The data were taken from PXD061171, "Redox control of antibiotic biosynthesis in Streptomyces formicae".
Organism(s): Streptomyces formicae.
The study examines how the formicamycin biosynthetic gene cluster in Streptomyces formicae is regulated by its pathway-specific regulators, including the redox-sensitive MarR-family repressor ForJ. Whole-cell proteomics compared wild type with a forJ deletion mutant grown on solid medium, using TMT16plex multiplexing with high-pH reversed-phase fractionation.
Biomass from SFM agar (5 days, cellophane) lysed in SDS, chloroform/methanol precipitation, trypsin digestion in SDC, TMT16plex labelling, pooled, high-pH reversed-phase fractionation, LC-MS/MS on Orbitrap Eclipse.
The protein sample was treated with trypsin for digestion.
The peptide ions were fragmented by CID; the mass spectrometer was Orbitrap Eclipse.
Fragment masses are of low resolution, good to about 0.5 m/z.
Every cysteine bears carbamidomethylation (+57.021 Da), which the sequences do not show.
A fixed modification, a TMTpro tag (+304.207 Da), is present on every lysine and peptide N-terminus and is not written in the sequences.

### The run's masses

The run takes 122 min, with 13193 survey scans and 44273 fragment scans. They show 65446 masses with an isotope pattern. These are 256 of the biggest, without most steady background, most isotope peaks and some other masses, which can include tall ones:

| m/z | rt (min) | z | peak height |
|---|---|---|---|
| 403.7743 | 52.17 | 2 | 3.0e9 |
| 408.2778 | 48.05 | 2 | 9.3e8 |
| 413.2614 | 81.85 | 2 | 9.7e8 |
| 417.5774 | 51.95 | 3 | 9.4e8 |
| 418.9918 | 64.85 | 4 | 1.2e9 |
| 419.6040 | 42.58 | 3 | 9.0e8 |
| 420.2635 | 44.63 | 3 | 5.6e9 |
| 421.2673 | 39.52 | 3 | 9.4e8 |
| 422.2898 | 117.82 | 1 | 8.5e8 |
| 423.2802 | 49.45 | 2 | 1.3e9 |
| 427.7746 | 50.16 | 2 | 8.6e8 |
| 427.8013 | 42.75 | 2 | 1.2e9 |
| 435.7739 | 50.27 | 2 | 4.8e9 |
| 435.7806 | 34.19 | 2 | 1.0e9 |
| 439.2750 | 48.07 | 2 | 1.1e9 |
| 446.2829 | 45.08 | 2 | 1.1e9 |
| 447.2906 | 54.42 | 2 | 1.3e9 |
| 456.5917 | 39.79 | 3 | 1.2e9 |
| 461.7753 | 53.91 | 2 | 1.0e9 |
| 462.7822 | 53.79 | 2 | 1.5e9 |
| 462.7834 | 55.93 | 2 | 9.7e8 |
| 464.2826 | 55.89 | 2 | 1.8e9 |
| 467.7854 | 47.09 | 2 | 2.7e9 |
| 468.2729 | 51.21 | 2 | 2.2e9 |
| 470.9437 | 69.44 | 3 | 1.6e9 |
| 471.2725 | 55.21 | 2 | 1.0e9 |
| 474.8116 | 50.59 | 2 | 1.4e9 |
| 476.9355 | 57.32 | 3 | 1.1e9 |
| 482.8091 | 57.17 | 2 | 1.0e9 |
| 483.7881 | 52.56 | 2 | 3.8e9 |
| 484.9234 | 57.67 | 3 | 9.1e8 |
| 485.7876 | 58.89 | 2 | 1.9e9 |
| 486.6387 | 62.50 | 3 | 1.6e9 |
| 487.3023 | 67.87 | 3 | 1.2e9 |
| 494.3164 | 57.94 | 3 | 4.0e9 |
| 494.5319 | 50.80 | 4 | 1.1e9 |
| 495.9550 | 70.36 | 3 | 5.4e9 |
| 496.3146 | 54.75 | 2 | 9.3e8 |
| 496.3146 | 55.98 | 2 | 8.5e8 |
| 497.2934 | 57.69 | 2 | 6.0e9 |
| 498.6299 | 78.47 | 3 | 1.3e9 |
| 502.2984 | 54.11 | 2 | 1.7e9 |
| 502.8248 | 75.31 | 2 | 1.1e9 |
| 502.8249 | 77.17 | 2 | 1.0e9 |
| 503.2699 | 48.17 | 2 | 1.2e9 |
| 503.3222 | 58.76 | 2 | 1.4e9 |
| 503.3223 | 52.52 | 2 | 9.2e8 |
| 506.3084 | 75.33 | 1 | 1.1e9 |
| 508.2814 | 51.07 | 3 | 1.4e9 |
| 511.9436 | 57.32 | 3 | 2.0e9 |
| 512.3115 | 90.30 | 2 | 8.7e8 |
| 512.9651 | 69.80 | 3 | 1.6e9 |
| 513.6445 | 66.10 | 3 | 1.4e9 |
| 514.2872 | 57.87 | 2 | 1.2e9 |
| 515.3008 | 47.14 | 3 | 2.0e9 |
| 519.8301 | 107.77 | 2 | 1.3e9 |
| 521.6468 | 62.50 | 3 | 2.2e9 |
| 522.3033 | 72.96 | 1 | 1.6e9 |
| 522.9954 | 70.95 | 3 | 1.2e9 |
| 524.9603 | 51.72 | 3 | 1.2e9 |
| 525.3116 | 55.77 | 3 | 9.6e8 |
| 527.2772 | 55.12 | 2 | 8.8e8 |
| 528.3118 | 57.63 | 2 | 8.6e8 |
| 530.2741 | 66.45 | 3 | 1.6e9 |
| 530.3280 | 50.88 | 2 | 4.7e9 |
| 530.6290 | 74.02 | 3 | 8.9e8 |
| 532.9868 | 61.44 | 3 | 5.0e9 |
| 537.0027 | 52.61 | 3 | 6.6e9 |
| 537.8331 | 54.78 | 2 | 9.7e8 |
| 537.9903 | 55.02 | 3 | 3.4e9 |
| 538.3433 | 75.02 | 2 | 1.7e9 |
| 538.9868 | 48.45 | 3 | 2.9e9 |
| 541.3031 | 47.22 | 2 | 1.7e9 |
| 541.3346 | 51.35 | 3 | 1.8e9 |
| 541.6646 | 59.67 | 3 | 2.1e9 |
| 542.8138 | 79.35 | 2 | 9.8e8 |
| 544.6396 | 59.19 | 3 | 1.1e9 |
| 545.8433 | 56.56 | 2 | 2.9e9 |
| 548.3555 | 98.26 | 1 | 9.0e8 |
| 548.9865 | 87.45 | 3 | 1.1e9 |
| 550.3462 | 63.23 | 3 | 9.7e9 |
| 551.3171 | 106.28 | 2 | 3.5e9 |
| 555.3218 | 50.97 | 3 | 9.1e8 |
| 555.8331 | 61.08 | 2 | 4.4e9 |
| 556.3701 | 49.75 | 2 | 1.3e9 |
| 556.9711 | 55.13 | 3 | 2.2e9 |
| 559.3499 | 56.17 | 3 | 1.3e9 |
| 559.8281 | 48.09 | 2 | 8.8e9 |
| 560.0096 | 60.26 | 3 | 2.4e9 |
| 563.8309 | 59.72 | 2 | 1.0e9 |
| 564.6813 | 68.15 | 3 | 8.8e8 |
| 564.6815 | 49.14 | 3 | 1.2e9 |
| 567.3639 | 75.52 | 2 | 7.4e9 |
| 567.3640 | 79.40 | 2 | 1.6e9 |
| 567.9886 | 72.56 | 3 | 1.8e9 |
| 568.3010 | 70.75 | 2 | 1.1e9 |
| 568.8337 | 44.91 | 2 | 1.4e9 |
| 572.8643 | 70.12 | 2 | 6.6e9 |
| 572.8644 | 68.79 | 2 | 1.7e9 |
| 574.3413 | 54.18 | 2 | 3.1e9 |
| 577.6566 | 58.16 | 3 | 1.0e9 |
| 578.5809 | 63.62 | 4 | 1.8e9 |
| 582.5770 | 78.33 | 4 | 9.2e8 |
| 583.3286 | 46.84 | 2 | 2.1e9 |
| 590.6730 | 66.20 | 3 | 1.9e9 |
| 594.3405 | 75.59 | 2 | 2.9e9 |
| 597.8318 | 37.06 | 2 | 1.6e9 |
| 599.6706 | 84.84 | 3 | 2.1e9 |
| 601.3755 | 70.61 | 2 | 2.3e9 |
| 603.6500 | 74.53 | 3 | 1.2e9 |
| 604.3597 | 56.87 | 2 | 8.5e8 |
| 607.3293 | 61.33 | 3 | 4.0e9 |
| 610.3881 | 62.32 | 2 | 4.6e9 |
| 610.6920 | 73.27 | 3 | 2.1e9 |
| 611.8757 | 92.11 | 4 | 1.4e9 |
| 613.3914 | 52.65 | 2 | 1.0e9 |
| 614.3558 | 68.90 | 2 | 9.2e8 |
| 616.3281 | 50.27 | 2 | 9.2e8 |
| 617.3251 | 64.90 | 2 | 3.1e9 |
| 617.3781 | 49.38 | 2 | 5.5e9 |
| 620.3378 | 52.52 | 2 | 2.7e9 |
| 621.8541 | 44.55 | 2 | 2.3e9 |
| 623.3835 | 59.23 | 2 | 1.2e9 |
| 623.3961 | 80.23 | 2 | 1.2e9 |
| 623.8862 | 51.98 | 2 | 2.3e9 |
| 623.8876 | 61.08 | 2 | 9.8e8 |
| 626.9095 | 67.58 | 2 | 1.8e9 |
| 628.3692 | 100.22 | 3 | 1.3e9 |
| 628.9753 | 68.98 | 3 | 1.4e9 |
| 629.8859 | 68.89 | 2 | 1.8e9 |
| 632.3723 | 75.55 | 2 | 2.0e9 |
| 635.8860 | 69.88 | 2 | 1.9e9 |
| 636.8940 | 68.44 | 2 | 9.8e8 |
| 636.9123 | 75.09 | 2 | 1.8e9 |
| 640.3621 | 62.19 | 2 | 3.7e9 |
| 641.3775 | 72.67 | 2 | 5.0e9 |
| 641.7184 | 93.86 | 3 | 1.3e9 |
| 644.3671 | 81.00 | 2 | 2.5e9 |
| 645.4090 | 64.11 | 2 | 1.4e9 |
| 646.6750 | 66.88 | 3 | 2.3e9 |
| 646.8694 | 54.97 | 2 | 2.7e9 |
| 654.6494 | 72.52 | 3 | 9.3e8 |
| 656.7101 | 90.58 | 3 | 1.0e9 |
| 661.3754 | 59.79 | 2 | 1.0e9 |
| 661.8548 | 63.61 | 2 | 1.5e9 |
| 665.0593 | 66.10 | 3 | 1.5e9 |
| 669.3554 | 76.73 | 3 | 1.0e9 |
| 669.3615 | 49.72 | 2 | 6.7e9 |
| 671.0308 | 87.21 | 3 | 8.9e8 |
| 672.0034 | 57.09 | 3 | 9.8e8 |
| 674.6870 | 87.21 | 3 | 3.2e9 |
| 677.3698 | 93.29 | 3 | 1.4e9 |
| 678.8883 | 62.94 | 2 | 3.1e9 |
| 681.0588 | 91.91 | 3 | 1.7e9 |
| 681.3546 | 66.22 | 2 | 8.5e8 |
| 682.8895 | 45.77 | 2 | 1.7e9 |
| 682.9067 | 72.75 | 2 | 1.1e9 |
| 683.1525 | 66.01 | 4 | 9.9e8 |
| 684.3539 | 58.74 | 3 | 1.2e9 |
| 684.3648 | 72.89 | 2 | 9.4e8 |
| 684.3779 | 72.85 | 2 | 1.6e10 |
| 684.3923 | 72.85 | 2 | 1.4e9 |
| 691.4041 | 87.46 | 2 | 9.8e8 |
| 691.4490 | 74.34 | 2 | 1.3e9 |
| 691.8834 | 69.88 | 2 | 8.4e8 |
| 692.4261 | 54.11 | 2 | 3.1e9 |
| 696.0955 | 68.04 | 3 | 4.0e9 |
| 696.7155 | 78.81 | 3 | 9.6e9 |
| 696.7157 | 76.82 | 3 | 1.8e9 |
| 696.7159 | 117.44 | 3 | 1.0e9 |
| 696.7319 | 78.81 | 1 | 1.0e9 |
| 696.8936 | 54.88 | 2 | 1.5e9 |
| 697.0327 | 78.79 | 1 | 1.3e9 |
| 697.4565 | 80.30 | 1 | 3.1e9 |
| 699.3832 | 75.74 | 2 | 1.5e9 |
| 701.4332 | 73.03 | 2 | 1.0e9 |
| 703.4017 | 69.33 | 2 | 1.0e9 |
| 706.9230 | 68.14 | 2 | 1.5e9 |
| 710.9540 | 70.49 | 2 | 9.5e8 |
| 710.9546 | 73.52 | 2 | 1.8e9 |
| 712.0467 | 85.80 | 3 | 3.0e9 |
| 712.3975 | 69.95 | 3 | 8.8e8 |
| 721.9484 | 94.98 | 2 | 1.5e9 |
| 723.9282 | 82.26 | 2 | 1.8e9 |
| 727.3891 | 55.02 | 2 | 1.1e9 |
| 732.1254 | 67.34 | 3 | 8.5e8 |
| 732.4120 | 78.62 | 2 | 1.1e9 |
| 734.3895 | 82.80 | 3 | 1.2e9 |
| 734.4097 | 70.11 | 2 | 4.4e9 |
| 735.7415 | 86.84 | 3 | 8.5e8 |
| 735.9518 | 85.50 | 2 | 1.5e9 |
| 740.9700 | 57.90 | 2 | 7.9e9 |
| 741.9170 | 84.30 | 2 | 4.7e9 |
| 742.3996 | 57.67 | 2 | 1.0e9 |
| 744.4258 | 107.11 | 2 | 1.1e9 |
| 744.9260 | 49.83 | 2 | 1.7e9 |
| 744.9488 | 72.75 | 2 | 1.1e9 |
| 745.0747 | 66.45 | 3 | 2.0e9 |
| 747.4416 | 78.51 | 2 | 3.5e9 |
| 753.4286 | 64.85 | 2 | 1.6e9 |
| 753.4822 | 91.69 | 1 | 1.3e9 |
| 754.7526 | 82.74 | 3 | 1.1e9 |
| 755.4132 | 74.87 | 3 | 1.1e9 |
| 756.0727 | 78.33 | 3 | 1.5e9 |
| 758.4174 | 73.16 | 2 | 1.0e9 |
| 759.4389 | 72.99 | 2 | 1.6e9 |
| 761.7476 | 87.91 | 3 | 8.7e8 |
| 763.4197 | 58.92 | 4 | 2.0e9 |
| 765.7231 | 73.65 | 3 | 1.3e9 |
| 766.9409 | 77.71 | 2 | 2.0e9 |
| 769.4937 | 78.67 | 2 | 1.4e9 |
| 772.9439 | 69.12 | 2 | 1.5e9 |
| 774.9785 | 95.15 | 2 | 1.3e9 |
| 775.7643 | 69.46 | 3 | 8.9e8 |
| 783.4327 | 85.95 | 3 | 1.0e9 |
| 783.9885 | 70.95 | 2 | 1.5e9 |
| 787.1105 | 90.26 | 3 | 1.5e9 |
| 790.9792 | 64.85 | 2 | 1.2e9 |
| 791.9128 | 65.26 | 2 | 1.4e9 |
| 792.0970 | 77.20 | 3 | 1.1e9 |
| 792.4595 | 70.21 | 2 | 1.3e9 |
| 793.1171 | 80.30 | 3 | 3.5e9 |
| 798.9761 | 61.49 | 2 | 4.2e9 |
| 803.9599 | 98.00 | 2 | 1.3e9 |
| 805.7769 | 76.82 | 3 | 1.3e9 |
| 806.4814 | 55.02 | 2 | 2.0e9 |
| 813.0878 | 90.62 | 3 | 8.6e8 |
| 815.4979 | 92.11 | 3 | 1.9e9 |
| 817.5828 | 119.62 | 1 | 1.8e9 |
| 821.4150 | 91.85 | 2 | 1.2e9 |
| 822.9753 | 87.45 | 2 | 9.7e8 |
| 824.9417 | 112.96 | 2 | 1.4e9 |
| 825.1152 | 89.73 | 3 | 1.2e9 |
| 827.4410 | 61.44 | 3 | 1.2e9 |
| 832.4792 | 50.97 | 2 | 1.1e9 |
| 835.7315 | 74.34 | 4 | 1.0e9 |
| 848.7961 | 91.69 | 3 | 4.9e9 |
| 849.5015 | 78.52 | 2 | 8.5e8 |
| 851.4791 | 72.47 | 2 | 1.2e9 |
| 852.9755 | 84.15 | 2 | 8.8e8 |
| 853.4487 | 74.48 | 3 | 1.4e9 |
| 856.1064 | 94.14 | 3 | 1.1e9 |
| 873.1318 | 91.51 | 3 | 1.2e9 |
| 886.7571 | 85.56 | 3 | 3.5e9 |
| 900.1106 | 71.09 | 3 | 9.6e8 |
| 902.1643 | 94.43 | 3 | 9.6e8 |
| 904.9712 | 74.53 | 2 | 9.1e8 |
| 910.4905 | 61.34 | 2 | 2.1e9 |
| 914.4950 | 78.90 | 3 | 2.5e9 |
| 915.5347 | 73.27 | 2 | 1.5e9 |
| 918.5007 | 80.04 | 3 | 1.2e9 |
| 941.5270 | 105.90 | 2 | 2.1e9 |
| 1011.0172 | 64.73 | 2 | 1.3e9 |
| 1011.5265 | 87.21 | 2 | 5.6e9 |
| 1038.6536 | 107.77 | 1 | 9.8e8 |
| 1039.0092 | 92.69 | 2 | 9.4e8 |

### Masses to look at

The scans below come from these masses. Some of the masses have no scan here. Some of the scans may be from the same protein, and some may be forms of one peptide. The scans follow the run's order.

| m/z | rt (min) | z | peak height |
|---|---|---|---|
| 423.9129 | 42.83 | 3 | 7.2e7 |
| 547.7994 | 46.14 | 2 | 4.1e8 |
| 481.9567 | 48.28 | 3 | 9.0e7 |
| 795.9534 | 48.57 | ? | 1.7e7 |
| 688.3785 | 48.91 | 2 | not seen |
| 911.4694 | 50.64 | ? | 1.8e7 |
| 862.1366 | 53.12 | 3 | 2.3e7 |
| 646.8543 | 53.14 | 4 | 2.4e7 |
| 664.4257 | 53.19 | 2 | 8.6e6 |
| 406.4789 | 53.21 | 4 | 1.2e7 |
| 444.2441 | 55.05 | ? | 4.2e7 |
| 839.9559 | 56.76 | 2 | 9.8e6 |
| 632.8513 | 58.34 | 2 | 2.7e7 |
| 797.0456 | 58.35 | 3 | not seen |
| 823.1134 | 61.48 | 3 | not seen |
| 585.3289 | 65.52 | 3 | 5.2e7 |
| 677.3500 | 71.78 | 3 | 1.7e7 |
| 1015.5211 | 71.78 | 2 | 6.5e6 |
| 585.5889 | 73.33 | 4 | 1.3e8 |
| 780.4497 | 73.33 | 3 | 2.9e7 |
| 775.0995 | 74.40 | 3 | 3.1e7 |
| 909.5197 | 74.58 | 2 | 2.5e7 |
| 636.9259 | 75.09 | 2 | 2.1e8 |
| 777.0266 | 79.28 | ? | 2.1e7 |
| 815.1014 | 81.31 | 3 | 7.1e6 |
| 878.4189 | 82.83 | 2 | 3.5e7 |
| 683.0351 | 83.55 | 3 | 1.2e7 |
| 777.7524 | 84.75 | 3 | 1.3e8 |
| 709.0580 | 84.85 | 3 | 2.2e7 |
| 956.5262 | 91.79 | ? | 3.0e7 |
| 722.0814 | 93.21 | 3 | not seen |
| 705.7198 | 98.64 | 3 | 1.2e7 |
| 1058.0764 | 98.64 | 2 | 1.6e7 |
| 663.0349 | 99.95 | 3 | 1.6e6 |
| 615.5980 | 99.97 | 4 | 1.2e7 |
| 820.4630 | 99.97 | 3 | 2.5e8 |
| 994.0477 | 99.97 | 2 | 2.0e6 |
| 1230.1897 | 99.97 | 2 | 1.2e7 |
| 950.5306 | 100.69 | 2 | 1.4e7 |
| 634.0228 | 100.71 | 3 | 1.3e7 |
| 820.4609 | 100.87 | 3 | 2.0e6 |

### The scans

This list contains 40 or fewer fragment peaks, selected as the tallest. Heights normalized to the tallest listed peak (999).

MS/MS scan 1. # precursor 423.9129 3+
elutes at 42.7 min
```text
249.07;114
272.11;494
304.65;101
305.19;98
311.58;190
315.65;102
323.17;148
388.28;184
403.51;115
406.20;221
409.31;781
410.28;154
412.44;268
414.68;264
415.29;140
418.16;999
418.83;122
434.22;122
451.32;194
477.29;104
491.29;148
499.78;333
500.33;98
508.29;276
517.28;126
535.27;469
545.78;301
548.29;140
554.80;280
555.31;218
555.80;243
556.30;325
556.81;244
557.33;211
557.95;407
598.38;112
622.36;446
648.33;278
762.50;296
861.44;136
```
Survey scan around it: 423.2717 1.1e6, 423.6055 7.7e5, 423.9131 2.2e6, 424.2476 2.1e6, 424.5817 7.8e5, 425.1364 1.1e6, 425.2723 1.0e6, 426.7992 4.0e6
Annotated peaks: 272.11 y2; 311.58 y5²⁺; 406.20 a1; 409.31 y3; 410.28 y3 isotope; 418.16 p-H2O³⁺; 418.83 y7²⁺; 434.22 b1; 499.78 b6²⁺; 508.29 y4; 517.28 b2-H2O; 535.27 b2; 548.29 b7²⁺; 622.36 y5; 648.33 b3; 762.50 b4; 861.44 b5
Sequences that fit:
#1 ETLNVHPR - 99%

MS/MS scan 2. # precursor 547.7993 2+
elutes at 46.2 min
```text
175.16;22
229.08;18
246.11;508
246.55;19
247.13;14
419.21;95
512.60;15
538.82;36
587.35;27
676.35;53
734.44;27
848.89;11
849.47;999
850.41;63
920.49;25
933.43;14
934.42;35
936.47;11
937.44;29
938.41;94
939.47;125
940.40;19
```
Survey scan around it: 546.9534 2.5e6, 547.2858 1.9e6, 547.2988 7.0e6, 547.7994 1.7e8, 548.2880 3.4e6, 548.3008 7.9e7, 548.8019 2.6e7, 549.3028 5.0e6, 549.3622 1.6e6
Annotated peaks: 175.16 y1; 246.11 y2; 419.21 b1; 538.82 p-H2O²⁺; 587.35 b3; 676.35 y6; 734.44 b4; 849.47 b5; 850.41 b5 isotope; 920.49 b6
Sequences that fit:
#1 NPAFDAR - 99%

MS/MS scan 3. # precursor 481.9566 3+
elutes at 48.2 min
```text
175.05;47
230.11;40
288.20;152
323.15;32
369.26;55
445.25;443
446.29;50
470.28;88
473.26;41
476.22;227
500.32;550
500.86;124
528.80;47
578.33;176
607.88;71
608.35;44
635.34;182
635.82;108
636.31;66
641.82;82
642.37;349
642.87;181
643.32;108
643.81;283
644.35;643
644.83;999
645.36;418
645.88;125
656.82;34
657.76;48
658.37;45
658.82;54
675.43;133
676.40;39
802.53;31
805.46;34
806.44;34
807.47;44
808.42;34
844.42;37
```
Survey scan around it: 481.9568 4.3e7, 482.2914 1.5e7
Annotated peaks: 175.05 y1; 369.26 b1²⁺; 445.25 y4; 446.29 y4 isotope; 476.22 p-H2O³⁺; 500.32 b3²⁺; 528.80 b4²⁺; 578.33 b5²⁺; 635.34 b6²⁺
Sequences that fit:
#1 KFDGVNR - 99%

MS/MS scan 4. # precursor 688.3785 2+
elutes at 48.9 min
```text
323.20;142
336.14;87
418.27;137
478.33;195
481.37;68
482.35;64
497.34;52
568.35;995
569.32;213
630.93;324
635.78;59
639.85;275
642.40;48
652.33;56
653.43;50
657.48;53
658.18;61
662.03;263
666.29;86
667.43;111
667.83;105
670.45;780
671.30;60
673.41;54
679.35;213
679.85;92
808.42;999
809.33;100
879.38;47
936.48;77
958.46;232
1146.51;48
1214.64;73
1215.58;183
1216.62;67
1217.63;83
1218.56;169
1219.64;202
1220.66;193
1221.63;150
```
Annotated peaks: 418.27 b1; 497.34 y5; 568.35 y6; 569.32 y6 isotope; 630.93 b10²⁺; 666.29 y7-NH3; 679.35 p-H2O²⁺; 808.42 b5; 809.33 b5 isotope; 879.38 b6; 936.48 b7; 958.46 y10
Sequences that fit:
#1 LSTSDAGPARP - 99%

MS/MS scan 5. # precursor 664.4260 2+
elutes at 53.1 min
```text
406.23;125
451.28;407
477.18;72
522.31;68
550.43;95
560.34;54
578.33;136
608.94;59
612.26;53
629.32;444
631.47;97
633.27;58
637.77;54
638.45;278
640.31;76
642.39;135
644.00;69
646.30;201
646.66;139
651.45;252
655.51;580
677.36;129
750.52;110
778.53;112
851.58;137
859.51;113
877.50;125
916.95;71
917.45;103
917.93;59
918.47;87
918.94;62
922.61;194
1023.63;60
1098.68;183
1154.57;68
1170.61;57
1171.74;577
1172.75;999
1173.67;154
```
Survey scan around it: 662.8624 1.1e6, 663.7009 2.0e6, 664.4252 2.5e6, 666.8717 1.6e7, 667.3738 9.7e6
Annotated peaks: 406.23 b1; 451.28 y1; 477.18 b2; 550.43 y2; 560.34 b3-H2O; 578.33 b3; 651.45 y3; 655.51 p-H2O²⁺; 677.36 b4; 750.52 y4; 778.53 b5; 851.58 y5; 859.51 b6-H2O; 877.50 b6; 922.61 y6
Sequences that fit:
#1 TATVTVK - 99%

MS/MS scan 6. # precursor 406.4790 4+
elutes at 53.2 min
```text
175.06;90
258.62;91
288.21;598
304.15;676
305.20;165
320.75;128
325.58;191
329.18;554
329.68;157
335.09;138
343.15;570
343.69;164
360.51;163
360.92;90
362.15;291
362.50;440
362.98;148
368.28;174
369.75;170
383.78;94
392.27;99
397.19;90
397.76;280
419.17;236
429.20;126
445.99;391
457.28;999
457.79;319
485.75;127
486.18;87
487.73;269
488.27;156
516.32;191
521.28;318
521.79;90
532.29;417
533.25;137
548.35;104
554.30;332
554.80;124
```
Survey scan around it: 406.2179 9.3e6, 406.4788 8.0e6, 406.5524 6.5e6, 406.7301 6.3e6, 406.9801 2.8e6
Annotated peaks: 175.06 y1; 288.21 y2; 383.78 y6²⁺; 392.27 b1; 419.17 y7²⁺; 429.20 b5²⁺; 445.99 b9³⁺; 485.75 b6²⁺; 487.73 y8²⁺; 516.32 y4; 521.28 b2; 554.30 b7²⁺
Sequences that fit:
#1 SEQHAIHLDLR - 99%

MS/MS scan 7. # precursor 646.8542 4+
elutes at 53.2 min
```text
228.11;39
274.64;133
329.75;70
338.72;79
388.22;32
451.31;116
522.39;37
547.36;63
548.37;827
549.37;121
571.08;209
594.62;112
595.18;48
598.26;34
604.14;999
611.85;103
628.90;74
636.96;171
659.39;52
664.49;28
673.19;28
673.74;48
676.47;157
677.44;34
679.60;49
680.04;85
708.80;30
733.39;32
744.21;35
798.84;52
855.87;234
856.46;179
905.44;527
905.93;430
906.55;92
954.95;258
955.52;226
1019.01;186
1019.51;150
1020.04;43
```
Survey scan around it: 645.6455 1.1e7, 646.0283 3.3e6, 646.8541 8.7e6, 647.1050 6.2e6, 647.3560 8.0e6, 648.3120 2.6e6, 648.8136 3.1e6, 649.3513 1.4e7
Annotated peaks: 274.64 y2²⁺ or b3²⁺; 338.72 y3²⁺; 388.22 y4²⁺; 451.31 y1; 547.36 b3; 548.37 y2; 549.37 y2 isotope; 604.14 b4 or b15³⁺; 659.39 y3-NH3; 676.47 y3; 680.04 y16³⁺; 733.39 b5; 798.84 b13²⁺; 855.87 b14²⁺; 905.44 b15²⁺; 954.95 b16²⁺; 1019.01 b17²⁺
Sequences that fit:
#1 GANGQ(+0.98)PALTTHDQNVVQPK - 45%
#2 GAN(+0.98)GQPALTTHDQNVVQPK - 20%
The peaks do not settle the modification site.

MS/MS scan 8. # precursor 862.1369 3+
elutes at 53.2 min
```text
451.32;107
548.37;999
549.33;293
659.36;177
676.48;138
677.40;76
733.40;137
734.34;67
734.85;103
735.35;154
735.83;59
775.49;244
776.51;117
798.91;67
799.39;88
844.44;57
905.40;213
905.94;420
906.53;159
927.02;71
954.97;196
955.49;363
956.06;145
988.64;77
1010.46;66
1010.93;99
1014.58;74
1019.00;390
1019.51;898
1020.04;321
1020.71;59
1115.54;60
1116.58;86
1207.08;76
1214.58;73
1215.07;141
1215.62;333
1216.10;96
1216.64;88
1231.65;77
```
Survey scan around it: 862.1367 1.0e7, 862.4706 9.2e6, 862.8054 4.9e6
Annotated peaks: 451.32 y1; 548.37 y2; 549.33 y2 isotope; 659.36 y3-NH3; 676.48 y3; 733.40 b5; 734.34 b5 isotope; 734.85 b12²⁺; 775.49 y4; 776.51 y4 isotope; 799.39 b13²⁺; 905.94 b15²⁺; 955.49 b16²⁺; 988.64 y6; 1014.58 b8; 1019.00 b17²⁺ or y16²⁺; 1115.54 b9; 1116.58 y7; 1214.58 y8-NH3; 1231.65 y8
Sequences that fit:
#1 GAN(+0.98)GQPALTTHDQNVVQPK - 35%
#2 GANGQ(+0.98)PALTTHDQNVVQPK - 25%
The peaks do not settle the modification site.

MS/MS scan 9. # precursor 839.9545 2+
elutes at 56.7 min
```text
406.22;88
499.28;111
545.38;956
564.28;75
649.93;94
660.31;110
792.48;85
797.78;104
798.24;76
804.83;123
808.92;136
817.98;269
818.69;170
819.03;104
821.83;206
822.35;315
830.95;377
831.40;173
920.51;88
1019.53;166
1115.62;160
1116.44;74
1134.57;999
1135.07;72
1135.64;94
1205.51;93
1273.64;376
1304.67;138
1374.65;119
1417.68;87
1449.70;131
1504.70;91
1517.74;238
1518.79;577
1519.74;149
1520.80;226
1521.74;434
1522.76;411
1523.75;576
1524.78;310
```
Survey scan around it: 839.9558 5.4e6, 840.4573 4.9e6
Annotated peaks: 406.22 b1; 545.38 y5; 564.28 b3; 660.31 y6 or b5-H2O; 792.48 b6; 830.95 p-H2O²⁺; 920.51 b7; 1019.53 b8; 1115.62 y11; 1116.44 y11 isotope; 1134.57 b9; 1205.51 b10; 1273.64 y13; 1304.67 b11; 1417.68 b12; 1504.70 b13
Sequences that fit:
#1 TGTGGNQVDAVLSR - 99%

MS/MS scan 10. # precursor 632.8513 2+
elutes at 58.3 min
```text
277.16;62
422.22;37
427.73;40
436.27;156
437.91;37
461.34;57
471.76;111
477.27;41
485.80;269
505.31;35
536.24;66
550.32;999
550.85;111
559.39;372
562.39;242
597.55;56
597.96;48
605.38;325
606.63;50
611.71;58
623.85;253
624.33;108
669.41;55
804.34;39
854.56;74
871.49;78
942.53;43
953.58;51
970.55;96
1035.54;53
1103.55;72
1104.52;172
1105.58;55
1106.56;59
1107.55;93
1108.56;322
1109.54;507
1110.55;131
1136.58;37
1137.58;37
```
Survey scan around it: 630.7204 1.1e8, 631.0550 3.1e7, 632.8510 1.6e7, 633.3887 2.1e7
Annotated peaks: 277.16 y2-H2O; 436.27 b6²⁺; 461.34 b1; 485.80 b7²⁺; 505.31 y4-NH3; 550.32 b8²⁺; 562.39 y5-NH3; 597.55 b3-H2O; 623.85 p-H2O²⁺; 669.41 b4-NH3; 804.34 y8; 854.56 b6-NH3; 871.49 b6; 942.53 a7; 953.58 b7-NH3; 970.55 b7
Sequences that fit:
#1 RGPAGQVEF - 98%

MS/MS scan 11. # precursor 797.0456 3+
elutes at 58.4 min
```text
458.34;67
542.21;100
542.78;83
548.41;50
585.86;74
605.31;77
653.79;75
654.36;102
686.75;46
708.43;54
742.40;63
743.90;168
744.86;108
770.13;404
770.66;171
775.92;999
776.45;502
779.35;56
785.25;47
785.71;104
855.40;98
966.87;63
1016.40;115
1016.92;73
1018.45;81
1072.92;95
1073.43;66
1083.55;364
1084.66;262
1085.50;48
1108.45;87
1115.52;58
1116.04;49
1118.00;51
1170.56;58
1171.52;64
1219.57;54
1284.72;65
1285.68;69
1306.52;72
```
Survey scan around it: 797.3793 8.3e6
Annotated peaks: 458.34 y4; 542.21 y9²⁺; 548.41 b3; 585.86 y10²⁺; 605.31 y5; 653.79 b9²⁺; 708.43 b4; 742.40 y6; 855.40 b5; 966.87 b14²⁺; 1016.40 b15²⁺; 1018.45 b6; 1072.92 b16²⁺; 1083.55 y9; 1084.66 y9 isotope; 1108.45 b17²⁺; 1170.56 y10; 1219.57 b8; 1284.72 y11; 1306.52 b9
Sequences that fit:
#1 AATCM(+15.99)YSNSPDEHFVIAR - 99%

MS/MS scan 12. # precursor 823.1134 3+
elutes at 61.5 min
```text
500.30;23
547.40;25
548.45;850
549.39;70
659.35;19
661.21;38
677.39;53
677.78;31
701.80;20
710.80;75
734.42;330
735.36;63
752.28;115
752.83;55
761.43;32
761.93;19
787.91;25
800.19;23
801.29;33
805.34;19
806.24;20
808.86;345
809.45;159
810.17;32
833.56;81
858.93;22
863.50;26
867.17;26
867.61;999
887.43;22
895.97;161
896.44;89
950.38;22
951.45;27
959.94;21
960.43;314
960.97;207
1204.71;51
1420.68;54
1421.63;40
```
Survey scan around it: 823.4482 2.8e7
Annotated peaks: 548.45 y2; 659.35 y3-H2O; 677.39 y3; 701.80 b13-H2O²⁺; 710.80 b13²⁺; 734.42 y4; 752.28 b14-H2O²⁺; 761.43 b14²⁺; 808.86 b15-H2O²⁺; 833.56 y5; 863.50 b7; 867.17 y15²⁺; 867.61 b16²⁺; 895.97 b17²⁺; 950.38 b8; 951.45 b18-H2O²⁺; 960.43 b18²⁺; 1420.68 b13; 1421.63 b13 isotope
Sequences that fit:
#1 NASSAGASGGQEVTLVGEPK - 90%

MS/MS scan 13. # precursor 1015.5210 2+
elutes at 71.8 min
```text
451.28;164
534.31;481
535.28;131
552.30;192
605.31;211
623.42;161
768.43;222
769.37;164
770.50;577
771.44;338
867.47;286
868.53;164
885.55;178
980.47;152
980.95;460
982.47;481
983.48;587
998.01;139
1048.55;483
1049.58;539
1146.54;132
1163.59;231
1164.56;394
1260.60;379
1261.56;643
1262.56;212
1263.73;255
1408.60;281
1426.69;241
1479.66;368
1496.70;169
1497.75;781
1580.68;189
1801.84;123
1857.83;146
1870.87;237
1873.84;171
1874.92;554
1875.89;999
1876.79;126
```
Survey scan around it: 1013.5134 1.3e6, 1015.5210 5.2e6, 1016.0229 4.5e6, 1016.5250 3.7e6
Annotated peaks: 451.28 y1; 534.31 b2; 535.28 b2 isotope; 552.30 y2; 605.31 b3; 623.42 y3; 768.43 b4; 770.50 y4; 771.44 y4 isotope; 867.47 b5; 868.53 b5 isotope; 885.55 y5; 982.47 b6; 1048.55 y6; 1146.54 y7-NH3; 1163.59 y7; 1260.60 b8; 1408.60 y9-NH3; 1496.70 y10
Sequences that fit:
#1 NDAYVDYDFATK - 99%

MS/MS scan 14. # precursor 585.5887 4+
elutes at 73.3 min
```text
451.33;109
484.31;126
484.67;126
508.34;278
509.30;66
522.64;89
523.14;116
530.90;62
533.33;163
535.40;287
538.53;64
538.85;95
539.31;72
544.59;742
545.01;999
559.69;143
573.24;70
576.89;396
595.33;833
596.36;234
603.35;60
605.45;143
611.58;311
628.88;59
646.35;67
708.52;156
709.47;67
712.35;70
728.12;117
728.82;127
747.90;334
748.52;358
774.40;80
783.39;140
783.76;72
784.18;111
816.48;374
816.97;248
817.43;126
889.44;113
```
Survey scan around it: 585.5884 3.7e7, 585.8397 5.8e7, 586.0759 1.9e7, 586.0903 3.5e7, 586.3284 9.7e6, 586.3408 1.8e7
Annotated peaks: 451.33 y1; 508.34 y2; 509.30 y2 isotope; 533.33 b2; 545.01 b12³⁺; 595.33 y3; 596.36 y3 isotope; 611.58 b14³⁺; 628.88 y9²⁺; 646.35 b3; 708.52 y4; 709.47 y4 isotope; 712.35 b10²⁺; 747.90 b11²⁺; 774.40 b4 or y12-H2O²⁺; 783.39 y12²⁺; 816.48 b12²⁺; 889.44 b5
Sequences that fit:
#1 VELQN(+0.98)GHQVLAHISGK - 95%

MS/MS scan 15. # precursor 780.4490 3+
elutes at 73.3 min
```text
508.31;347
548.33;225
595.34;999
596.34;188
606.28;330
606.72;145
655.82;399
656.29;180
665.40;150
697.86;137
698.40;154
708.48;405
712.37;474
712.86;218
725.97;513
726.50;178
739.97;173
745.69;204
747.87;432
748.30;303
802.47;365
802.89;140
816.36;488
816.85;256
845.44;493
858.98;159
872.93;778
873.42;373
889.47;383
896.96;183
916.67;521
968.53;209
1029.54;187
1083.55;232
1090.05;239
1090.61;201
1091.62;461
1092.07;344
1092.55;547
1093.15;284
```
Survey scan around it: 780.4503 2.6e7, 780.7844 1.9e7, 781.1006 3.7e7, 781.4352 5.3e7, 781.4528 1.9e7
The same neutral mass as scan 14, at another charge and at about the same time. Shared peaks include scan 14's b5, b10²⁺, b11²⁺, b12²⁺, y2, y3 and y4.
Annotated peaks: 508.31 y2; 595.34 y3; 596.34 y3 isotope; 606.28 b8²⁺; 655.82 b9²⁺; 697.86 y10²⁺; 708.48 y4; 712.37 b10²⁺; 725.97 y11²⁺; 747.87 b11²⁺; 816.36 b12²⁺; 845.44 y5; 872.93 b13²⁺; 889.47 b5; 916.67 b14²⁺ or y6; 968.53 y15²⁺; 1029.54 y7; 1083.55 b7
Sequences that fit:
#1 VELQN(+0.98)GHQVLAHISGK - 95%

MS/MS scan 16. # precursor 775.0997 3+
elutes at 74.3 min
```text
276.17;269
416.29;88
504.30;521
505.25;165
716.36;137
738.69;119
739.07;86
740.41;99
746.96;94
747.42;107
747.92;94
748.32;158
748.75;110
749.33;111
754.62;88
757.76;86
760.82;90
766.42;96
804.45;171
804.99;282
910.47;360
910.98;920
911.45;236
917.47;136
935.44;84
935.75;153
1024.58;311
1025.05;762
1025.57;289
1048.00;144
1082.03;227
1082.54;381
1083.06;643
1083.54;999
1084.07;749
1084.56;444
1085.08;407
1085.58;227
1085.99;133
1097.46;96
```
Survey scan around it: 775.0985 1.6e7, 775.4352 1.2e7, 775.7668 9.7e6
Annotated peaks: 276.17 y2; 416.29 b4²⁺; 504.30 y4; 505.25 y4 isotope; 716.36 y6; 739.07 b11-H2O²⁺; 746.96 y14²⁺; 748.32 b11²⁺; 804.45 b12²⁺; 910.98 b14²⁺; 917.47 y17²⁺; 1025.05 b16²⁺; 1082.54 b7
Sequences that fit:
#1 WLARPPGAVQNLPDVETR - 90%

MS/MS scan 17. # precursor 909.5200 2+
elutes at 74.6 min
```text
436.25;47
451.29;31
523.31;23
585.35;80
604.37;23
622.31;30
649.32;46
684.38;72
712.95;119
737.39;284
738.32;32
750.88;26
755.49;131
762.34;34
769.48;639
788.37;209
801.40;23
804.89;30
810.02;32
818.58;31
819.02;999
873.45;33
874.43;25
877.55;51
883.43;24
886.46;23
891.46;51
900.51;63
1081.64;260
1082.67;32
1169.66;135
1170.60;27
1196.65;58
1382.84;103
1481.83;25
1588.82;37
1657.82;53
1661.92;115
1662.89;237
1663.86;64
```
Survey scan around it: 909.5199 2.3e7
Annotated peaks: 436.25 b1; 451.29 y4; 523.31 b2; 585.35 b5²⁺; 604.37 b3-H2O; 622.31 b3; 649.32 y6; 684.38 b7²⁺; 712.95 b8²⁺; 737.39 b4; 738.32 b4 isotope; 769.48 b9²⁺; 819.02 b10²⁺; 900.51 p-H2O²⁺; 1081.64 y7; 1082.67 y7 isotope; 1169.66 b5; 1170.60 b5 isotope; 1196.65 y8; 1382.84 y10
Sequences that fit:
#1 MSVDKPTGIVY - 99%

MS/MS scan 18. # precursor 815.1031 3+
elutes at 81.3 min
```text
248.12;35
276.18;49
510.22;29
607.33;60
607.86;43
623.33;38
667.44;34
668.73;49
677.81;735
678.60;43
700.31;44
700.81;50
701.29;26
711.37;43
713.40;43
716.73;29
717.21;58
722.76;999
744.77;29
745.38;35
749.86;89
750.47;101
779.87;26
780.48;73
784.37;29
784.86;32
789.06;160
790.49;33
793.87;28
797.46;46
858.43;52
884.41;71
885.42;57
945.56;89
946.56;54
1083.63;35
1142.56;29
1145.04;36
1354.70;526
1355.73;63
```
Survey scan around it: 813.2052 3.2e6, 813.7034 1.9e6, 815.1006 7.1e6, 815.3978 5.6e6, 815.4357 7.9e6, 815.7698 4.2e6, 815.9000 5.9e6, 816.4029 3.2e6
Annotated peaks: 607.33 b9²⁺; 700.31 b10²⁺; 711.37 y3; 722.76 b14³⁺; 749.86 b11²⁺ or y10-H2O²⁺; 784.37 b12-H2O²⁺; 790.49 b5; 945.56 y5; 946.56 y5 isotope
Sequences that fit:
#1 TVGDIHNGDWVSFKPY - 80%

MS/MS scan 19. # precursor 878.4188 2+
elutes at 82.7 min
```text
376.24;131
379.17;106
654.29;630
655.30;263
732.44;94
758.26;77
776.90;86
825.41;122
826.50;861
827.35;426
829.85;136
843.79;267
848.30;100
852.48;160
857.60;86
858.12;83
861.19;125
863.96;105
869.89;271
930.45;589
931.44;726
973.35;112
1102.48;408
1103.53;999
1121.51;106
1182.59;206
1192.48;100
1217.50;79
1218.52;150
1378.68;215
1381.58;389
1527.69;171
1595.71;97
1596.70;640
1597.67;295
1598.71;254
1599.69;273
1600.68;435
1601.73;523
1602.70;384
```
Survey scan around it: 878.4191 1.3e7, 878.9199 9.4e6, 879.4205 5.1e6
Annotated peaks: 376.24 b1; 379.17 y3; 654.29 b3; 655.30 b3 isotope; 826.50 b5; 827.35 b5 isotope; 930.45 y8; 973.35 b6; 1102.48 y10; 1217.50 y11
Sequences that fit:
#1 AYDGDFFAGEFGR - 99%

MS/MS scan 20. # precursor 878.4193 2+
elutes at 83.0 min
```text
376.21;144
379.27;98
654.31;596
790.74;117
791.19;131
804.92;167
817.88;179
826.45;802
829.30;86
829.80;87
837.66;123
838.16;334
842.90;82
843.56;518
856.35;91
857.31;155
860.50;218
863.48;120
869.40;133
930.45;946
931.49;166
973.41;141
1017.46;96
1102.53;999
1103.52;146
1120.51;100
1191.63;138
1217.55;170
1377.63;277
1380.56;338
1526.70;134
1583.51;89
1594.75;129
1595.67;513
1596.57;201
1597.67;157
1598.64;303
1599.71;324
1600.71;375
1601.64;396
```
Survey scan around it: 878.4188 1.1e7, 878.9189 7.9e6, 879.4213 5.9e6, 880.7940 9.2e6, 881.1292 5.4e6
The same precursor as scan 19 and at about the same time. Shared peaks include that scan's b1, b3, b5, b6, y3, y8, y10 and y11.
Annotated peaks: 376.21 b1; 379.27 y3; 654.31 b3; 826.45 b5; 869.40 p-H2O²⁺; 930.45 y8; 931.49 y8 isotope; 973.41 b6; 1102.53 y10; 1103.52 y10 isotope; 1120.51 b7; 1191.63 b8; 1217.55 y11; 1377.63 b10; 1380.56 y12
Sequences that fit:
#1 AYDGDFFAGEFGR - 99%

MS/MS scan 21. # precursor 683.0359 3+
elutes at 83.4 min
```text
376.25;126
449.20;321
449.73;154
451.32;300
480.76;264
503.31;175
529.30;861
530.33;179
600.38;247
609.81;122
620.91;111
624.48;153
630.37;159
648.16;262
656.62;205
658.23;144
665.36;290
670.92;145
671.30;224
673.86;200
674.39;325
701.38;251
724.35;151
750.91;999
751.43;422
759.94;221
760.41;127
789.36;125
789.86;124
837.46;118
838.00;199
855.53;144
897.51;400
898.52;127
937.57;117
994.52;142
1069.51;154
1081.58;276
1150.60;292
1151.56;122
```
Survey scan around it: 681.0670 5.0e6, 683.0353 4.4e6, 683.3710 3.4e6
Annotated peaks: 376.25 b1; 449.20 y8²⁺; 529.30 y4; 530.33 y4 isotope; 600.38 y5; 624.48 b10²⁺; 673.86 b11²⁺; 701.38 y6; 724.35 b12²⁺; 750.91 b13-H2O²⁺; 759.94 b13²⁺; 897.51 y8; 898.52 y8 isotope; 994.52 y9-H2O; 1069.51 y10; 1150.60 b9; 1151.56 b9 isotope
Sequences that fit:
#1 APLGSTFGDPVTAPAWR - 90%

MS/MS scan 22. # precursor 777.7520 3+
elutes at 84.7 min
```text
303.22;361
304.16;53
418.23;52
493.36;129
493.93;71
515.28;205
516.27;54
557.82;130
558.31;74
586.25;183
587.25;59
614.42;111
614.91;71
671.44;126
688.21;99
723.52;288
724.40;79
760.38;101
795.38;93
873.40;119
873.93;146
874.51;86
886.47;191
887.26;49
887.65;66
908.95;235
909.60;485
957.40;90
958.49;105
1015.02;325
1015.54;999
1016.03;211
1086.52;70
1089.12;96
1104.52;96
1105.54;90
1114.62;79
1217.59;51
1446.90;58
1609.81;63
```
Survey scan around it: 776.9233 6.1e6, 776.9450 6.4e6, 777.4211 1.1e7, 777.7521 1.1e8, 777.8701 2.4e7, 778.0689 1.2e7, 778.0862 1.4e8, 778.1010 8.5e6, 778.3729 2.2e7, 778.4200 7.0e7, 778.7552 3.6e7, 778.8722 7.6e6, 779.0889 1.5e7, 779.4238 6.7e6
Annotated peaks: 303.22 y2; 493.36 b7²⁺; 515.28 y4; 516.27 y4 isotope; 557.82 b8²⁺; 586.25 y5; 587.25 y5 isotope; 614.42 b9²⁺; 671.44 b4; 688.21 b10²⁺; 723.52 y12²⁺ or b11²⁺; 873.93 b13²⁺; 886.47 y7 or b6; 908.95 b14²⁺; 957.40 y8 or y17²⁺; 1015.02 b16²⁺; 1086.52 y9-H2O; 1104.52 y9; 1114.62 b8; 1217.59 y10
Sequences that fit:
#1 LGPVTNVELFAYHAPDQR - 99%

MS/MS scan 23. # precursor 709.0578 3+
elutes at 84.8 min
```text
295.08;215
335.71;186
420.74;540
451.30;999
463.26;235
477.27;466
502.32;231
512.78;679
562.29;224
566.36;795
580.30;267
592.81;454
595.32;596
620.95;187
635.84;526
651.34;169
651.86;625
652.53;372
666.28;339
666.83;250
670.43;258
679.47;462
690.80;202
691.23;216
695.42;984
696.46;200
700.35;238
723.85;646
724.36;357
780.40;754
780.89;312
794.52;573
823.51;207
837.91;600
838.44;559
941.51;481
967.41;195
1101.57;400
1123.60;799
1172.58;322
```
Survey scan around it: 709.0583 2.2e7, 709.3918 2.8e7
Annotated peaks: 335.71 b3²⁺; 420.74 b5²⁺; 451.30 y1; 477.27 b6²⁺; 512.78 b7²⁺; 566.36 y2; 592.81 b8²⁺; 666.28 b9²⁺; 670.43 b3; 679.47 y3; 723.85 b10²⁺; 780.40 b11²⁺; 794.52 y4; 823.51 b5-NH3; 837.91 b12²⁺; 941.51 y5; 1101.57 y6; 1172.58 y7
Sequences that fit:
#1 IDHIGIACFDLDK - 99%

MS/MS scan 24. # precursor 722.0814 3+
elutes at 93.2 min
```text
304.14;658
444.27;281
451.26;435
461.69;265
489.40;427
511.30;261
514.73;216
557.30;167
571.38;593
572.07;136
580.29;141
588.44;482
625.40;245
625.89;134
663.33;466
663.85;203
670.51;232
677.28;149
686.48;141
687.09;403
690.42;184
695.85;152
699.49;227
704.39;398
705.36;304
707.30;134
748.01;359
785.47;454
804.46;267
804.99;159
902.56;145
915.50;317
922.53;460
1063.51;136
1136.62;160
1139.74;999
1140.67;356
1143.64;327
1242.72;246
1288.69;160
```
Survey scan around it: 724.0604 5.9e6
Annotated peaks: 444.27 y4; 461.69 y8²⁺; 489.40 b2; 511.30 y9²⁺; 557.30 y5; 625.40 y11²⁺; 670.51 y6; 690.42 b10²⁺; 699.49 b4; 748.01 b11²⁺; 785.47 y7; 804.46 b12²⁺; 902.56 b14-H2O²⁺; 915.50 b6; 922.53 y8; 1136.62 y10; 1143.64 b8; 1242.72 b9
Sequences that fit:
#1 LAPLTDLDVHDLITAPR - 99%

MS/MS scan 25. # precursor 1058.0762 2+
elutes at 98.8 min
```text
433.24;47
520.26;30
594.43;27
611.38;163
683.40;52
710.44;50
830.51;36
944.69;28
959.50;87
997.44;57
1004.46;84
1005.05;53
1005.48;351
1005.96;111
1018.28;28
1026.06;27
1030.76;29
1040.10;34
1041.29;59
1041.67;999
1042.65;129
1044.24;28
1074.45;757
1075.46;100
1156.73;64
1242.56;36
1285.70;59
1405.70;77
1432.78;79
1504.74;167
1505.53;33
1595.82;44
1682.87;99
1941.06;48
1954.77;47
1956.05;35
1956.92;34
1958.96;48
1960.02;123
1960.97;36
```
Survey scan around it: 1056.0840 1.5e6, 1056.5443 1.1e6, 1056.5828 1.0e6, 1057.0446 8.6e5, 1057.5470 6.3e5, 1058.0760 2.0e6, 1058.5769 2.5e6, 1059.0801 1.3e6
Annotated peaks: 433.24 b1; 520.26 b2; 594.43 y5-NH3; 611.38 y5; 683.40 b3; 710.44 y6; 830.51 b4; 944.69 y8; 959.50 b5; 1041.67 y9; 1042.65 y9 isotope; 1074.45 b6; 1075.46 b6 isotope; 1156.73 y10; 1242.56 b8; 1285.70 y11; 1405.70 b9; 1432.78 y12; 1504.74 b10; 1595.82 y13; 1682.87 y14; 1941.06 b14
Sequences that fit:
#1 QSYFEDPAYVPLLLR - 99%

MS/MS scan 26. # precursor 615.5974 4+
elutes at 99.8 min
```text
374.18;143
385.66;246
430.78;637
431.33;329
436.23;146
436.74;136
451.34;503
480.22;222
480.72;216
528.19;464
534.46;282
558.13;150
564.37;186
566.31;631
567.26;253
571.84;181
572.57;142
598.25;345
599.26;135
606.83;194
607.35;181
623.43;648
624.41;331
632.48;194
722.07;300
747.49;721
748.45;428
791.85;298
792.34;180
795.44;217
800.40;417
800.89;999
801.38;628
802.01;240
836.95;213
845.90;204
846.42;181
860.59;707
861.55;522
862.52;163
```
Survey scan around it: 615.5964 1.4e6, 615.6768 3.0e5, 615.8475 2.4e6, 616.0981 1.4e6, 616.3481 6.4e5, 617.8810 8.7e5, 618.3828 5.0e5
Annotated peaks: 436.23 y5²⁺; 451.34 y1; 566.31 y2; 567.26 y2 isotope; 572.57 b8²⁺; 623.43 y3; 624.41 y3 isotope; 747.49 b4; 748.45 b4 isotope; 795.44 b12²⁺; 800.89 y12²⁺; 860.59 b5
Sequences that fit:
#1 VTLELPADGQLFTFGDK - 90%

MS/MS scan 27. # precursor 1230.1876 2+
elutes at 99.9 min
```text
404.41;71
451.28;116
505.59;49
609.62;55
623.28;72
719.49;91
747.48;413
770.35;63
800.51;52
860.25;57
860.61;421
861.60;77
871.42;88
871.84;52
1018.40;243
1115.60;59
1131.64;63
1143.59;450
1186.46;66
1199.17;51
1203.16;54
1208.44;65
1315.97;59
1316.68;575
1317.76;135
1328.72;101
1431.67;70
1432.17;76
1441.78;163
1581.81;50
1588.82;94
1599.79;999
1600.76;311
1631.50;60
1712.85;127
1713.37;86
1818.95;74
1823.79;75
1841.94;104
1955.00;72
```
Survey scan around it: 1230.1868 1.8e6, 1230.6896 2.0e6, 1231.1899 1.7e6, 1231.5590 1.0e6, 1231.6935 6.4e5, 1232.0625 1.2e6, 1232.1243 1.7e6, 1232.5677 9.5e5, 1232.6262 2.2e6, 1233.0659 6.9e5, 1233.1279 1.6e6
Same neutral mass as scan 26, in a different charge state and at about the same time. Shared peaks include that scan's b4, b5, y1, y3 and y12²⁺.
Annotated peaks: 404.41 b1; 451.28 y1; 623.28 y3; 719.49 a4; 747.48 b4; 770.35 y4; 800.51 y12²⁺; 860.61 b5; 861.60 b5 isotope; 871.42 y5; 1018.40 y6; 1115.60 a8; 1131.64 y7; 1143.59 b8; 1316.68 y9; 1317.76 y9 isotope; 1328.72 b10; 1431.67 y10; 1441.78 b11; 1581.81 y12-H2O; 1588.82 b12; 1599.79 y12; 1600.76 y12 isotope; 1712.85 y13; 1818.95 b14-H2O; 1823.79 y14-H2O; 1841.94 y14; 1955.00 y15
Sequences that fit:
#1 VTLELPADGQLFTFGDK - 99%

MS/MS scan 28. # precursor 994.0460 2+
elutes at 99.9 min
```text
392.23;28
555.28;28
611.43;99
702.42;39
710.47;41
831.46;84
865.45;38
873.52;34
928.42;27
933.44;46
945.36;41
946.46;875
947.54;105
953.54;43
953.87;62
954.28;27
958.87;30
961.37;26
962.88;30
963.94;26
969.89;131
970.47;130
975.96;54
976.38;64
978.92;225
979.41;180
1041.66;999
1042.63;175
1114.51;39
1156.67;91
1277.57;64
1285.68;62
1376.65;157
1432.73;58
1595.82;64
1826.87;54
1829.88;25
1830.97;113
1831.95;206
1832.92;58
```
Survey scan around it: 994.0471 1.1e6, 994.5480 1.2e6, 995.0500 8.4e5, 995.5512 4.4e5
Relative to scan 25, this peptide measures about 128.06 Da lighter. Recurring here: that scan's y5, y6, y9, y10, y11, y12 and y13. Shifted by that mass: that scan's b2 to 392.23 (b1 here), b3 to 555.28 (b2 here), b4 to 702.42 (b3 here), b5 to 831.46 (b4 here), b6 to 946.46 (b5 here).
Annotated peaks: 392.23 b1; 555.28 b2; 611.43 y5; 702.42 b3; 710.47 y6; 831.46 b4; 873.52 y7; 928.42 b5-H2O; 946.46 b5; 947.54 b5 isotope; 1041.66 y9; 1042.63 y9 isotope; 1114.51 b7; 1156.67 y10; 1277.57 b8; 1285.68 y11; 1376.65 b9; 1432.73 y12; 1595.82 y13
Sequences that fit:
#1 SYFEDPAYVPLLLR - 99%

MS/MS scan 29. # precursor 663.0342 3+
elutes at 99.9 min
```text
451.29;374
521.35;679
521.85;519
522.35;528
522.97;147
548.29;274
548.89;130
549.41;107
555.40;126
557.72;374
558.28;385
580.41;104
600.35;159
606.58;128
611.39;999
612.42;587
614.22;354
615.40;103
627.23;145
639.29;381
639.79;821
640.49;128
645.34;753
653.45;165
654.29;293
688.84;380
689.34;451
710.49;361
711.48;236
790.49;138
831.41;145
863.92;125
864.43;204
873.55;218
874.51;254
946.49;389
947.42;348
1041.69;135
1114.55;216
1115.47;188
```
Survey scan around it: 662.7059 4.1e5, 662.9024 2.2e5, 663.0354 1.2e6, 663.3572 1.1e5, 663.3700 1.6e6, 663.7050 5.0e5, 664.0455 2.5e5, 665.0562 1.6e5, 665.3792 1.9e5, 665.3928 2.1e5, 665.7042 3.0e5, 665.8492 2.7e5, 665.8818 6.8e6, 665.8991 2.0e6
The same neutral mass as scan 28, at another charge and at about the same time. Shared peaks include scan 28's b2, b4, b5, b7, y5, y6, y7 and y9.
Annotated peaks: 521.35 y9²⁺; 548.89 b7-H2O²⁺; 555.40 b2; 557.72 b7²⁺; 611.39 y5; 639.79 b8²⁺; 689.34 b9²⁺; 710.49 y6; 831.41 b4; 873.55 y7; 946.49 b5; 1041.69 y9; 1114.55 b7; 1115.47 b7 isotope
Sequences that fit:
#1 SYFEDPAYVPLLLR - 90%

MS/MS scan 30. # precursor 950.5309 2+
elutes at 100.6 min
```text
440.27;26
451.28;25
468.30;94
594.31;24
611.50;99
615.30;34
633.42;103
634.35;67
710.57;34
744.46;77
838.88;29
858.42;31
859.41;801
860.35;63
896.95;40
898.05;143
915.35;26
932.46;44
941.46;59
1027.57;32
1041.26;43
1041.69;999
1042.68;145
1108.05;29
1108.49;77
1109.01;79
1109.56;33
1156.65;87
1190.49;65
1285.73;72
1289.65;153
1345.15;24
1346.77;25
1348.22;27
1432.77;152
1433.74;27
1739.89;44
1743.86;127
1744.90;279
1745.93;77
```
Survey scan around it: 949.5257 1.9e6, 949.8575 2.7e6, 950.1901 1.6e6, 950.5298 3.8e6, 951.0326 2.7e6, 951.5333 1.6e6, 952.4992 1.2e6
Against scan 28, the neutral mass is about 87.03 Da lighter. Shared peaks include scan 28's y5, y6, y9, y10, y11 and y12. Shifted by that mass: that scan's b2 to 468.30 (b1 here), b3 to 615.30 (b2 here), b4 to 744.46 (b3 here), b5 to 859.41 (b4 here), b7 to 1027.57 (b6 here).
Annotated peaks: 440.27 a1; 468.30 b1; 611.50 y5; 615.30 b2; 710.57 y6; 744.46 b3; 859.41 b4; 860.35 b4 isotope; 941.46 p-H2O²⁺; 1027.57 b6; 1041.69 y9; 1042.68 y9 isotope; 1156.65 y10; 1190.49 b7; 1285.73 y11; 1289.65 b8; 1432.77 y12; 1433.74 y12 isotope
Sequences that fit:
#1 YFEDPAYVPLLLR - 99%

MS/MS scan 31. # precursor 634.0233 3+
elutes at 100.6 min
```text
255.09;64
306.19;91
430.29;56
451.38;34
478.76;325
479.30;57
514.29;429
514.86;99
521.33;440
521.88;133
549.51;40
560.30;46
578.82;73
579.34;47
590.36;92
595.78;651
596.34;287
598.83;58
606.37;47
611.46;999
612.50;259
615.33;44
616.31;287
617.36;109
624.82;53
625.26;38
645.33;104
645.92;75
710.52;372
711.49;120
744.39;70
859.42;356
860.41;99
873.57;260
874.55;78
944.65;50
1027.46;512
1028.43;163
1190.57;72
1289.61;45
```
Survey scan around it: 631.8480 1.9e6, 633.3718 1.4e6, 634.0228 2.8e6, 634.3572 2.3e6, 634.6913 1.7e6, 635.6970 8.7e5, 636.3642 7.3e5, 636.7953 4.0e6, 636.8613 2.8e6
Same neutral mass as scan 30, at another charge and at about the same time. The peaks in common include scan 30's b2, b3, b4, b6, b7, b8, y5 and y6.
Annotated peaks: 306.19 y5²⁺; 430.29 b4²⁺; 478.76 b5²⁺; 514.29 y4 or b6²⁺; 521.33 y9²⁺; 578.82 y10²⁺; 595.78 b7²⁺; 611.46 y5; 612.50 y5 isotope; 615.33 b2; 645.33 b8²⁺; 710.52 y6; 711.49 y6 isotope; 744.39 b3; 859.42 b4; 860.41 b4 isotope; 873.57 y7; 874.55 y7 isotope; 944.65 y8; 1027.46 b6; 1028.43 b6 isotope; 1190.57 b7; 1289.61 b8
Sequences that fit:
#1 YFEDPAYVPLLLR - 99%

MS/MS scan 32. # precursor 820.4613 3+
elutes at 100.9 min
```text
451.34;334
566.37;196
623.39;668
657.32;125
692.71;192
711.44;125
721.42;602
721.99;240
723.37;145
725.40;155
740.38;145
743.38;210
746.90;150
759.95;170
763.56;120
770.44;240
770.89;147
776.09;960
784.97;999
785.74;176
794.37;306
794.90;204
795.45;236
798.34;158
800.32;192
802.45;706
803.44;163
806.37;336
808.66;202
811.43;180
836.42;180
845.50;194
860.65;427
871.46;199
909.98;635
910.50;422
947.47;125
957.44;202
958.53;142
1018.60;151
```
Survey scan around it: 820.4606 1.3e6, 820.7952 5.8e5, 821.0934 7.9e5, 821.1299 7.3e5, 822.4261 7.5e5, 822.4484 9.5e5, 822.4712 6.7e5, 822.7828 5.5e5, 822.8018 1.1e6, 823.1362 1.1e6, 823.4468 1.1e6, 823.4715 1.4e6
The same neutral mass as scan 27, at another charge. The peaks in common include that scan's b5, y1, y3, y4, y5, y6 and y12²⁺.
Annotated peaks: 451.34 y1; 566.37 y2; 623.39 y3; 721.42 b11²⁺; 770.44 y4; 794.90 b12²⁺; 800.32 y12²⁺; 845.50 b13²⁺; 860.65 b5; 871.46 y5; 909.98 b14-H2O²⁺; 947.47 b15²⁺; 1018.60 y6
Sequences that fit:
#1 VTLELPADGQLFTFGDK - 99%

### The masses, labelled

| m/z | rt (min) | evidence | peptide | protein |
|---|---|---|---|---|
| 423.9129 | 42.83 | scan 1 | ETLNVHPR | Conserved hypothetical secreted protein (A0A291Q2H1) |
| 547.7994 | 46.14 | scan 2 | NPAFDAR | Cytochrome (A0A291QJP6) |
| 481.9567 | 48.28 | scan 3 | KFDGVNR | Cytochrome (A0A291QJP6) |
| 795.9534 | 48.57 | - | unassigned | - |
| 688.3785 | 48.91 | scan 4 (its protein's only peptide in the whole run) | LSTSDAGPARP | ABC transporter ATP-binding protein (A0A291Q2E8) (rests on one peptide) |
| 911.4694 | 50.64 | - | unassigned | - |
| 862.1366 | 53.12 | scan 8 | GAN(+0.98)GQPALTTHDQNVVQPK (only a guess) | Cytochrome (A0A291QJP6), if the peptide is right |
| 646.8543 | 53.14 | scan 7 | GANGQ(+0.98)PALTTHDQNVVQPK (only a guess) | Cytochrome (A0A291QJP6), if the peptide is right |
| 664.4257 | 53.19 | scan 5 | TATVTVK | Cytochrome (A0A291QJP6) |
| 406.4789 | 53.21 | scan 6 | SEQHAIHLDLR | Protein acetyltransferase (A0A291QLA6) |
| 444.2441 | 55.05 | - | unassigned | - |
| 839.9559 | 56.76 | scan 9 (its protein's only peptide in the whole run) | TGTGGNQVDAVLSR | Acetoacetyl-CoA synthetase / Long-chain-fatty-acid--CoA ligase (A0A291QLW5) (rests on one peptide) |
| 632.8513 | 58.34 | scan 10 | RGPAGQVEF | Cytochrome (A0A291QJP6) |
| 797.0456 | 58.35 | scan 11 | AATCM(+15.99)YSNSPDEHFVIAR | soxA |
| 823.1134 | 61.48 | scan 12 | NASSAGASGGQEVTLVGEPK | Uncharacterized protein (A0A291Q8A8) |
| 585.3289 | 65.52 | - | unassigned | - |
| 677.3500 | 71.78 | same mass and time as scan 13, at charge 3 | NDAYVDYDFATK | Cytochrome (A0A291QJP6) |
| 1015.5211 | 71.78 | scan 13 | NDAYVDYDFATK | Cytochrome (A0A291QJP6) |
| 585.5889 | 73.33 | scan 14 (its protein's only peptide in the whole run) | VELQN(+0.98)GHQVLAHISGK | infA (rests on one peptide) |
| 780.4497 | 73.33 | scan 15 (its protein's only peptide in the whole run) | VELQN(+0.98)GHQVLAHISGK | infA (rests on one peptide) |
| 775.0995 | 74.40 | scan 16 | WLARPPGAVQNLPDVETR | Protein acetyltransferase (A0A291QLA6) |
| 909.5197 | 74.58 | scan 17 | MSVDKPTGIVY | Cytochrome (A0A291QJP6) |
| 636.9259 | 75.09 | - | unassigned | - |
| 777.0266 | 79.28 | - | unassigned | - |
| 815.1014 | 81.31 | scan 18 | TVGDIHNGDWVSFKPY (uncertain) | Cytochrome (A0A291QJP6), if the peptide is right |
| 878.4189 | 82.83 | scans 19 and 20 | AYDGDFFAGEFGR | Cytochrome (A0A291QJP6) |
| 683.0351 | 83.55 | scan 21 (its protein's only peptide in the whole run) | APLGSTFGDPVTAPAWR | Putative signal peptide protein (A0A291QF64) (rests on one peptide) |
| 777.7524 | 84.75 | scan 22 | LGPVTNVELFAYHAPDQR | Conserved hypothetical secreted protein (A0A291Q2H1) |
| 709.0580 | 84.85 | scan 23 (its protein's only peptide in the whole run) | IDHIGIACFDLDK | Methylmalonyl-CoA epimerase, Ethylmalonyl-CoA epimerase (A0A291QGC0) (rests on one peptide) |
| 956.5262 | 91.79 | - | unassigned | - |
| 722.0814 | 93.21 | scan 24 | LAPLTDLDVHDLITAPR | Protein acetyltransferase (A0A291QLA6) |
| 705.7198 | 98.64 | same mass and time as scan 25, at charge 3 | QSYFEDPAYVPLLLR | soxA |
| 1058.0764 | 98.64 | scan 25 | QSYFEDPAYVPLLLR | soxA |
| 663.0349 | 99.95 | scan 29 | SYFEDPAYVPLLLR | soxA |
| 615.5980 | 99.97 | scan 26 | VTLELPADGQLFTFGDK | Cytochrome (A0A291QJP6) |
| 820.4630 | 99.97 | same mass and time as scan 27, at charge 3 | VTLELPADGQLFTFGDK | Cytochrome (A0A291QJP6) |
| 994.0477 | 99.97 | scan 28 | SYFEDPAYVPLLLR | soxA |
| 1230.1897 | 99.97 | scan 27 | VTLELPADGQLFTFGDK | Cytochrome (A0A291QJP6) |
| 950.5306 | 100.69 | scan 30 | YFEDPAYVPLLLR | soxA |
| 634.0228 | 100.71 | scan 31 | YFEDPAYVPLLLR | soxA |
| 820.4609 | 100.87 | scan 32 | VTLELPADGQLFTFGDK | Cytochrome (A0A291QJP6) |

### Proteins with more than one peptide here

- Scans 1 and 22: 2 peptides of Conserved hypothetical secreted protein (KY5_0705, A0A291Q2H1). These scans cover residues 65-72 and 82-99 of its 190 residues.
- Scans 2, 3, 5, 10, 13, 17, 19, 20, 26, 27 and 32: 8 peptides of Cytochrome (KY5_6931, A0A291QJP6). These scans cover residues 152-158, 229-235, 289-299, 314-322, 340-351, 421-433, 560-566 and 588-604 of its 821 residues. Scans 7, 8 and 18 may belong here too.
- Scans 6, 16 and 24: 3 peptides of Protein acetyltransferase (KY5_7217, A0A291QLA6). These scans cover residues 638-655, 729-739 and 807-823 of its 897 residues.
- Scans 11, 25, 28, 29, 30 and 31: 4 peptides of Monomeric sarcosine oxidase (soxA, A0A291Q364). These scans cover residues 54-68 and 312-329 of its 389 residues.